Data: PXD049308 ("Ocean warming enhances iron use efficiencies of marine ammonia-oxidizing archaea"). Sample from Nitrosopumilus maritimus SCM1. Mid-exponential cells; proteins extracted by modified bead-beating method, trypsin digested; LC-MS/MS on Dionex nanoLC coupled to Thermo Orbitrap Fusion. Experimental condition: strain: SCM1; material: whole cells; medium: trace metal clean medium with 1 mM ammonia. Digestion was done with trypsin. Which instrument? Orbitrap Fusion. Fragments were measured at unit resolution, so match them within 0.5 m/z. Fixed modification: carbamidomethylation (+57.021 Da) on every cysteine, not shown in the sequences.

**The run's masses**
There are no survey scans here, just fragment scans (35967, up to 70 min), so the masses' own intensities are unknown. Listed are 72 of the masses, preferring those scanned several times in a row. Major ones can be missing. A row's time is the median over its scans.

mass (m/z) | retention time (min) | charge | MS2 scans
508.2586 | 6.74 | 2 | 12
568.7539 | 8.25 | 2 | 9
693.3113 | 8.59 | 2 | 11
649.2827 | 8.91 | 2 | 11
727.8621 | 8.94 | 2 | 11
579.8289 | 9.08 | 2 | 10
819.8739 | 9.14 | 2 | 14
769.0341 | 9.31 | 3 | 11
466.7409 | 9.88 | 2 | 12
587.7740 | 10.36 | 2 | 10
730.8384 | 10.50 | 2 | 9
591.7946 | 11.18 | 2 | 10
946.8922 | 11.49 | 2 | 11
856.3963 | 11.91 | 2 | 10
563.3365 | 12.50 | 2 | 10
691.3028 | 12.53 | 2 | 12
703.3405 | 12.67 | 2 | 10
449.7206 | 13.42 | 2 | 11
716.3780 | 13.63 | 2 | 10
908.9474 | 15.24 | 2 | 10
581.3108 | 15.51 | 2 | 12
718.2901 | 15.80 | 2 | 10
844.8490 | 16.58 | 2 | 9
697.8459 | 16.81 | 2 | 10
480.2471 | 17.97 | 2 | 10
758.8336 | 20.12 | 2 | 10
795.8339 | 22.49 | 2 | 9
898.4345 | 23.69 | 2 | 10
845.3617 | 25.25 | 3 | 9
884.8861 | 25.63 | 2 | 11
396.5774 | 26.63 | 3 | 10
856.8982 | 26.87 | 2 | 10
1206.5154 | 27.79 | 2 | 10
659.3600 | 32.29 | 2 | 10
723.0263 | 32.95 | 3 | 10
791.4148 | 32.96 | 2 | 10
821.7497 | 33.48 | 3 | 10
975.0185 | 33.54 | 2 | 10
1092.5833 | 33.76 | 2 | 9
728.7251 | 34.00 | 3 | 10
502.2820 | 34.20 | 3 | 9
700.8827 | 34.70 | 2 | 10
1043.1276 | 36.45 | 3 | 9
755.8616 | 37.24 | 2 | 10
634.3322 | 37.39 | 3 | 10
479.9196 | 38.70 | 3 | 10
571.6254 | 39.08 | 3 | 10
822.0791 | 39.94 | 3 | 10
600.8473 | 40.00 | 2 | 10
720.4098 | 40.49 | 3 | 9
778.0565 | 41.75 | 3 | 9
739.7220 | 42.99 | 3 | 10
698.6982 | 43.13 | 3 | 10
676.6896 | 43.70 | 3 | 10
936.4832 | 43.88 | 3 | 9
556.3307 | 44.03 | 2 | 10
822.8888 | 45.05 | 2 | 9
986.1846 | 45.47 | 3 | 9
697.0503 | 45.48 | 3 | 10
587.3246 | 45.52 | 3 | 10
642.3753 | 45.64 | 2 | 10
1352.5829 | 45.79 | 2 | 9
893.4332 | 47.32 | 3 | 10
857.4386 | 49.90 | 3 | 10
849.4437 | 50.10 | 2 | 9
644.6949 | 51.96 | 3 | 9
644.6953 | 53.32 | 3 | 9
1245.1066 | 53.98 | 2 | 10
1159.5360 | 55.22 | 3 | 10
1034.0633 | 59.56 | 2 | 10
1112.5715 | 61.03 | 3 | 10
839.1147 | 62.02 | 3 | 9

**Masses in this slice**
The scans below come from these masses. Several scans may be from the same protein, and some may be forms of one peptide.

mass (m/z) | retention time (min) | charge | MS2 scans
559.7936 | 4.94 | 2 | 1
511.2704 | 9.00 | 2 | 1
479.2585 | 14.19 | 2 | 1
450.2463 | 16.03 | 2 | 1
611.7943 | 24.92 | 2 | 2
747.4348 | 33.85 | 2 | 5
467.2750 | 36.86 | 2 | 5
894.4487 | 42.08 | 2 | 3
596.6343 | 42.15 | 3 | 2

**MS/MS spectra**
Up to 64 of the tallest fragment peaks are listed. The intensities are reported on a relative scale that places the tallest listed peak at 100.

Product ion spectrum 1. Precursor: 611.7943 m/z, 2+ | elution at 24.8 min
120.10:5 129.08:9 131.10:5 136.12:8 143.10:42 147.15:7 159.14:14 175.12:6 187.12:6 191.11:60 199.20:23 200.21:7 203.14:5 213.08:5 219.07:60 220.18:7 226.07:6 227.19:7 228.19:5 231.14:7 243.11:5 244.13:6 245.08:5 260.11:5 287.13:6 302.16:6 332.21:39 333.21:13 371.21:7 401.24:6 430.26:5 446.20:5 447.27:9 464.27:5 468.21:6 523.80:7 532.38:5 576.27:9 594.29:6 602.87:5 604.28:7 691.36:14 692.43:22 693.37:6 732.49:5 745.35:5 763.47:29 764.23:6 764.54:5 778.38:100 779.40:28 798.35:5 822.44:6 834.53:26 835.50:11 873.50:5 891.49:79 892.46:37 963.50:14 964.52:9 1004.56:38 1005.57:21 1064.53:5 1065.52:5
Interpreted peaks: 147.15 -> y1 +K, 333.21 -> y2 +W, 447.27 -> y3 +N, 576.27 -> y4 +E, 691.36 -> y5 +D, 778.38 -> y6 +S, 891.49 -> y7 +I, 446.20 -> y7++, 1004.56 -> y8 +I, 219.07 -> b2 +SM, 332.21 -> b3 +I, 532.38 -> b5 +IS, 129.08 -> y1-H2O, 430.26 -> y3-NH3, 191.11 -> a2, 602.87 -> p-H2O++, 159.14 -> Imm-W, 779.40 -> y6 isotope, 892.46 -> y7 isotope, 1005.57 -> y8 isotope
Top candidate: SMIISDENWK [high]

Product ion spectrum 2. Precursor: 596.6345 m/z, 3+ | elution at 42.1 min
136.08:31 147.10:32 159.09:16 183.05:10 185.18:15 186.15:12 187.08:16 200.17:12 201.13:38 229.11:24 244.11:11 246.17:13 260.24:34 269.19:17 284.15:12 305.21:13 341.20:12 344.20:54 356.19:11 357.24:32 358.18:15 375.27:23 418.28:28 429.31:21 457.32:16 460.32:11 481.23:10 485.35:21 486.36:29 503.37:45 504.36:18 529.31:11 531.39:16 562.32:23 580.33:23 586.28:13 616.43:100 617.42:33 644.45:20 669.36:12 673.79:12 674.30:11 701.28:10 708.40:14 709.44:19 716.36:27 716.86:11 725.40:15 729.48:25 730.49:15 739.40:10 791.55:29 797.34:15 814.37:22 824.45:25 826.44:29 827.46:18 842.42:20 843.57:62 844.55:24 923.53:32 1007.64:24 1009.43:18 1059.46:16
Interpreted peaks: 147.10 -> y1 +K, 260.24 -> y2 +I, 375.27 -> y3 +D, 503.37 -> y4 +Q, 616.43 -> y5 +I, 729.48 -> y6 +L, 843.57 -> y7 +N, 229.11 -> b2 +LD, 344.20 -> b3 +D, 457.32 -> b4 +I, 814.37 -> b8, 1059.46 -> b10 +MN, 357.24 -> y3-H2O, 485.35 -> y4-H2O, 739.40 -> b7-H2O, 201.13 -> a2, 429.31 -> a4, 504.36 -> y4 isotope, 617.42 -> y5 isotope, 730.49 -> y6 isotope, 844.55 -> y7 isotope
Top candidate: LDDIGQDGMNLIQDIK [high]

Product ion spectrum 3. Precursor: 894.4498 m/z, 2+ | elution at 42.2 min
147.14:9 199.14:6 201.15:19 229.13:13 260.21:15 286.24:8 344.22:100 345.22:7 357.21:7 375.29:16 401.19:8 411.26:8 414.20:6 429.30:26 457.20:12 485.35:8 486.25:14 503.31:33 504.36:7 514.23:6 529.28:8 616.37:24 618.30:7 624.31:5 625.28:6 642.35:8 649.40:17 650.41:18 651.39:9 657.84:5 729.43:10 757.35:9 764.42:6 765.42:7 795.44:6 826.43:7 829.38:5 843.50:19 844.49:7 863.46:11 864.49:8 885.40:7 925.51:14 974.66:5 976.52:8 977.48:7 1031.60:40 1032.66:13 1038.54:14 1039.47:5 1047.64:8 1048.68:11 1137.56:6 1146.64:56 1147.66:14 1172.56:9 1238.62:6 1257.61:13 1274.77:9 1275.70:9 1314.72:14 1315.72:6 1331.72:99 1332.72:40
Same neutral mass as scan 2, at another charge and at about the same time. Recurring here: that scan's b4, y1, y2, y3, y4, y5, y6 and y7.
Interpreted peaks: 147.14 -> y1 +K, 260.21 -> y2 +I, 375.29 -> y3 +D, 503.31 -> y4 +Q, 616.37 -> y5 +I, 729.43 -> y6 +L, 843.50 -> y7 +N, 974.66 -> y8 +M, 1031.60 -> y9 +G, 1146.64 -> y10 +D, 1274.77 -> y11 +Q, 1331.72 -> y12 +G, 229.13 -> b2 +LD, 344.22 -> b3 +D, 457.20 -> b4 +I, 514.23 -> b5 +G, 642.35 -> b6 +Q, 757.35 -> b7 +D, 1172.56 -> b11, 357.21 -> y3-H2O, 485.35 -> y4-H2O, 826.43 -> y7-NH3, 1314.72 -> y12-NH3, 624.31 -> b6-H2O, 625.28 -> b6-NH3, 201.15 -> a2, 429.30 -> a4, 486.25 -> a5 or y4-NH3, 1257.61 -> y11-NH3 or a12, 885.40 -> p-H2O++, 504.36 -> y4 isotope, 844.49 -> y7 isotope, 1032.66 -> y9 isotope, 1147.66 -> y10 isotope, 1315.72 -> y12-NH3 isotope, 1332.72 -> y12 isotope
Top candidate: LDDIGQDGMNLIQDIK [high]

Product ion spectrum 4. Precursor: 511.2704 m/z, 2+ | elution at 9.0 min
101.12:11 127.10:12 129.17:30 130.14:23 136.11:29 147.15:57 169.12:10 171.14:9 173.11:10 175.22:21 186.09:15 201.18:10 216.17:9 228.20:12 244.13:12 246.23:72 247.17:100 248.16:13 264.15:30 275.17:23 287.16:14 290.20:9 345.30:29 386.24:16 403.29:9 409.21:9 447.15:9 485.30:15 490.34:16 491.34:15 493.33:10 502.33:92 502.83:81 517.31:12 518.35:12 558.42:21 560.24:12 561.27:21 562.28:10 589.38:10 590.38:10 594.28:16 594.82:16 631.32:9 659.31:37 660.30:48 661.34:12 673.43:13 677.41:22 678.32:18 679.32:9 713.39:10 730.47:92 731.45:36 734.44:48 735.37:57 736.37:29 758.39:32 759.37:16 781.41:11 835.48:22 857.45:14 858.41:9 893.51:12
Interpreted peaks: 147.15 -> y1 +K, 246.23 -> y2 +V, 345.30 -> y3 +V, 558.42 -> y5 +NV, 673.43 -> y6 +D, 730.47 -> y7 +G, 893.51 -> y8 +Y, 677.41 -> b6, 129.17 -> y1-H2O, 228.20 -> y2-H2O, 713.39 -> y7-NH3, 275.17 -> b2-NH3, 560.24 -> b5-H2O, 561.27 -> b5-NH3, 659.31 -> b6-H2O, 660.30 -> b6-NH3, 758.39 -> b7-H2O, 857.45 -> b8-H2O, 101.12 -> a1, 264.15 -> a2, 502.33 -> p-H2O++, 136.11 -> Imm-Y, 661.34 -> b6-NH3 isotope, 731.45 -> y7 isotope
Top candidate: QYGDNVVVK [high]

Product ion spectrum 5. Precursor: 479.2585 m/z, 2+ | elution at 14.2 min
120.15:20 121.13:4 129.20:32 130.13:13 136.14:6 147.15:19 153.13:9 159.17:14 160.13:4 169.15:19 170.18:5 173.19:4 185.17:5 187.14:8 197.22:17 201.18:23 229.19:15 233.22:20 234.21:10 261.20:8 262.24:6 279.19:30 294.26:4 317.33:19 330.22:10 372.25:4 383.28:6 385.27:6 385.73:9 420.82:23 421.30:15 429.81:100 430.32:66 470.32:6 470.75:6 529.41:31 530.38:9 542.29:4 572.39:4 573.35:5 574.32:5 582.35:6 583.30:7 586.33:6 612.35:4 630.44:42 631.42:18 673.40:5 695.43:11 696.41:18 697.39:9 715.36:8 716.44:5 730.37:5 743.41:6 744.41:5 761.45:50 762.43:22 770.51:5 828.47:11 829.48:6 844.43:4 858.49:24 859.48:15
Interpreted peaks: 147.15 -> y1 +K, 317.33 -> y3 +GL, 529.41 -> y5 +PD, 630.44 -> y6 +T, 761.45 -> y7 +M, 858.49 -> y8 +P, 429.81 -> y8++, 197.22 -> b2 +VP, 129.20 -> y1-H2O, 612.35 -> y6-H2O, 743.41 -> y7-H2O, 169.15 -> a2, 470.32 -> p-H2O++, 530.38 -> y5 isotope, 631.42 -> y6 isotope, 762.43 -> y7 isotope, 859.48 -> y8 isotope
Top candidate: VPMTPDGLK [high]

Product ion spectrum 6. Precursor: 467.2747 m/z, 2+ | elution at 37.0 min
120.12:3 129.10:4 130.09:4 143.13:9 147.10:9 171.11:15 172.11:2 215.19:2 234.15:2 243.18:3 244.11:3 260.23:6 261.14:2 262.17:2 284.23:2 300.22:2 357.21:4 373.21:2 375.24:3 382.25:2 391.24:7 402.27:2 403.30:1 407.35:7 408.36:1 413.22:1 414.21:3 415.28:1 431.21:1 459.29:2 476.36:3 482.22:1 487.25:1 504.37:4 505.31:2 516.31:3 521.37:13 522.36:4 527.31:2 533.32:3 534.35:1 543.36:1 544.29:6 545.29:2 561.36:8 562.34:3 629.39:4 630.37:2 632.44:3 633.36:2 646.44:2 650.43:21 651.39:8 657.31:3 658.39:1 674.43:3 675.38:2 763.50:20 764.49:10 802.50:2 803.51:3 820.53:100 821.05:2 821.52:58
Interpreted peaks: 147.10 -> y1 +K, 260.23 -> y2 +L, 407.35 -> y3 +F, 521.37 -> y4 +N, 650.43 -> y5 +E, 763.50 -> y6 +L, 820.53 -> y7 +G, 171.11 -> b2 +IG, 674.43 -> b6, 129.10 -> y1-H2O, 243.18 -> y2-NH3, 504.37 -> y4-NH3, 632.44 -> y5-H2O, 803.51 -> y7-NH3, 657.31 -> b6-NH3, 143.13 -> a2, 120.12 -> Imm-F, 408.36 -> y3 isotope, 522.36 -> y4 isotope, 651.39 -> y5 isotope, 658.39 -> b6-NH3 isotope, 675.38 -> b6 isotope, 764.49 -> y6 isotope
Top candidate: IGLENFLK [high]

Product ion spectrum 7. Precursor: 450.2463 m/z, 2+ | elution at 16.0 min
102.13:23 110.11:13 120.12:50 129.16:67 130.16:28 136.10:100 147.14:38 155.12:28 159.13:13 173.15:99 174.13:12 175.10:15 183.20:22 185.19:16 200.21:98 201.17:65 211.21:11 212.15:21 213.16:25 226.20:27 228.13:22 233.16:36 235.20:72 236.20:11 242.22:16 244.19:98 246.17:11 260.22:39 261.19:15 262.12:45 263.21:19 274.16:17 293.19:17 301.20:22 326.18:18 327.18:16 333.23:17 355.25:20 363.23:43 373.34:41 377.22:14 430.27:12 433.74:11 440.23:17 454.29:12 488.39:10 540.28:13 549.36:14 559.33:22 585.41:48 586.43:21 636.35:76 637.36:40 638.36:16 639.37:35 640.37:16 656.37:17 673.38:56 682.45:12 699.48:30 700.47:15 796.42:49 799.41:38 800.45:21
Interpreted peaks: 260.22 -> y2 +KI, 373.34 -> y3 +I, 488.39 -> y4 +D, 585.41 -> y5 +P, 293.19 -> y5++, 699.48 -> y6 +N, 242.22 -> y2-H2O, 682.45 -> y6-NH3, 183.20 -> b2-H2O, 173.15 -> a2, 586.43 -> y5 isotope, 700.47 -> y6 isotope
Top candidate: AENPDIKI [high]

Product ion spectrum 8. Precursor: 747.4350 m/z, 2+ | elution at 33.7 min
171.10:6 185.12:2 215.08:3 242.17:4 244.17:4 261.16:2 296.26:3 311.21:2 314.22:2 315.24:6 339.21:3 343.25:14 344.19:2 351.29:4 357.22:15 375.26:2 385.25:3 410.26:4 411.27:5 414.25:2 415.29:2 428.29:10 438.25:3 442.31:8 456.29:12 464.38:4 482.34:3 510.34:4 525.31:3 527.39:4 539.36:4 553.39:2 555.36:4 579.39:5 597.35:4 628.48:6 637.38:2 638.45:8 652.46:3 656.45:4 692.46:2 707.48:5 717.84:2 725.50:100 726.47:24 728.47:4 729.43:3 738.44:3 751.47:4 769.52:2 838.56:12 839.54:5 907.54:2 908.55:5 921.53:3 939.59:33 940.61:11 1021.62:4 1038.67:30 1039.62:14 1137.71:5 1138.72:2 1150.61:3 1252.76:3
Interpreted peaks: 375.26 -> y3 +LDK, 628.48 -> y6 +PGV, 725.50 -> y7 +P, 838.56 -> y8 +L, 939.59 -> y9 +T, 1038.67 -> y10 +V, 1137.71 -> y11 +V, 1252.76 -> y12 +D, 171.10 -> b2 +IG, 242.17 -> b3 +A, 357.22 -> b4 +D, 456.29 -> b5 +V, 555.36 -> b6 +V, 656.45 -> b7 +T, 769.52 -> b8 +L, 244.17 -> y2-H2O, 707.48 -> y7-H2O, 921.53 -> y9-H2O, 1021.62 -> y10-NH3, 339.21 -> b4-H2O, 438.25 -> b5-H2O, 638.45 -> b7-H2O, 751.47 -> b8-H2O, 428.29 -> a5, 527.39 -> a6, 738.44 -> p-H2O++, 726.47 -> y7 isotope, 839.54 -> y8 isotope, 940.61 -> y9 isotope, 1039.62 -> y10 isotope, 1138.72 -> y11 isotope
Top candidate: IGADVVTLPPGVLDK [high]

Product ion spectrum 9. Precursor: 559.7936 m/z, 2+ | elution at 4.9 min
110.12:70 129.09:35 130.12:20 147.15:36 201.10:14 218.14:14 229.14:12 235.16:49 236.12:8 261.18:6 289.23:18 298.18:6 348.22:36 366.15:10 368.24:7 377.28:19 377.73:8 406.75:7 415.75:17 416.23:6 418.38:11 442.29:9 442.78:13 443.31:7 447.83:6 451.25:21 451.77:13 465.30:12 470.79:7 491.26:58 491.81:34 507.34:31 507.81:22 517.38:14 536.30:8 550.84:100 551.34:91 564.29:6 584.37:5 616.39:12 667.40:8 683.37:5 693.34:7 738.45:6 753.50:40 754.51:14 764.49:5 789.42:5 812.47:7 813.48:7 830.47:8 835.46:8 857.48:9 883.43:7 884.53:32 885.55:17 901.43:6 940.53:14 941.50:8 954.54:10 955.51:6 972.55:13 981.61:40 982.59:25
Interpreted peaks: 147.15 -> y1 +K, 218.14 -> y2 +A, 289.23 -> y3 +A, 418.38 -> y4 +E, 517.38 -> y5 +V, 616.39 -> y6 +V, 753.50 -> y7 +H, 377.28 -> y7++, 884.53 -> y8 +M, 442.78 -> y8++, 981.61 -> y9 +P, 491.26 -> y9++, 235.16 -> b2 +HP, 366.15 -> b3 +M, 830.47 -> b7, 415.75 -> b7++, 901.43 -> b8 +A, 451.25 -> b8++, 972.55 -> b9 +A, 129.09 -> y1-H2O, 201.10 -> y2-NH3, 368.24 -> y7-H2O++, 348.22 -> b3-H2O, 584.37 -> b5-H2O, 683.37 -> b6-H2O, 812.47 -> b7-H2O, 883.43 -> b8-H2O, 954.54 -> b9-H2O, 550.84 -> p-H2O++, 754.51 -> y7 isotope, 885.55 -> y8 isotope, 982.59 -> y9 isotope
Top candidate: HPMHVVEAAK [high]

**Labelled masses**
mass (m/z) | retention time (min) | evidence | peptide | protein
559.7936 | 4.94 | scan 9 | HPMHVVEAAK | tal
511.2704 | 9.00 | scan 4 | QYGDNVVVK | tal
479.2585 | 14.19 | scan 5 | VPMTPDGLK | tal
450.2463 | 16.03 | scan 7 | AENPDIKI | tal
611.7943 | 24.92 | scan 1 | SMIISDENWK | Nicotinamide-nucleotide adenylyltransferase (A9A2E5)
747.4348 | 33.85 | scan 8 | IGADVVTLPPGVLDK | tal
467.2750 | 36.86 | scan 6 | IGLENFLK | tal
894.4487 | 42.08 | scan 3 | LDDIGQDGMNLIQDIK | tal
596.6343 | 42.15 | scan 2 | LDDIGQDGMNLIQDIK | tal

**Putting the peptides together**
- Scans 2, 3, 4, 5, 6, 7, 8 and 9: 7 peptides of Probable transaldolase (tal, A9A413). These scans cover residues 75-92, 133-148, 168-192, 201-208 and 215-222 of its 222 residues.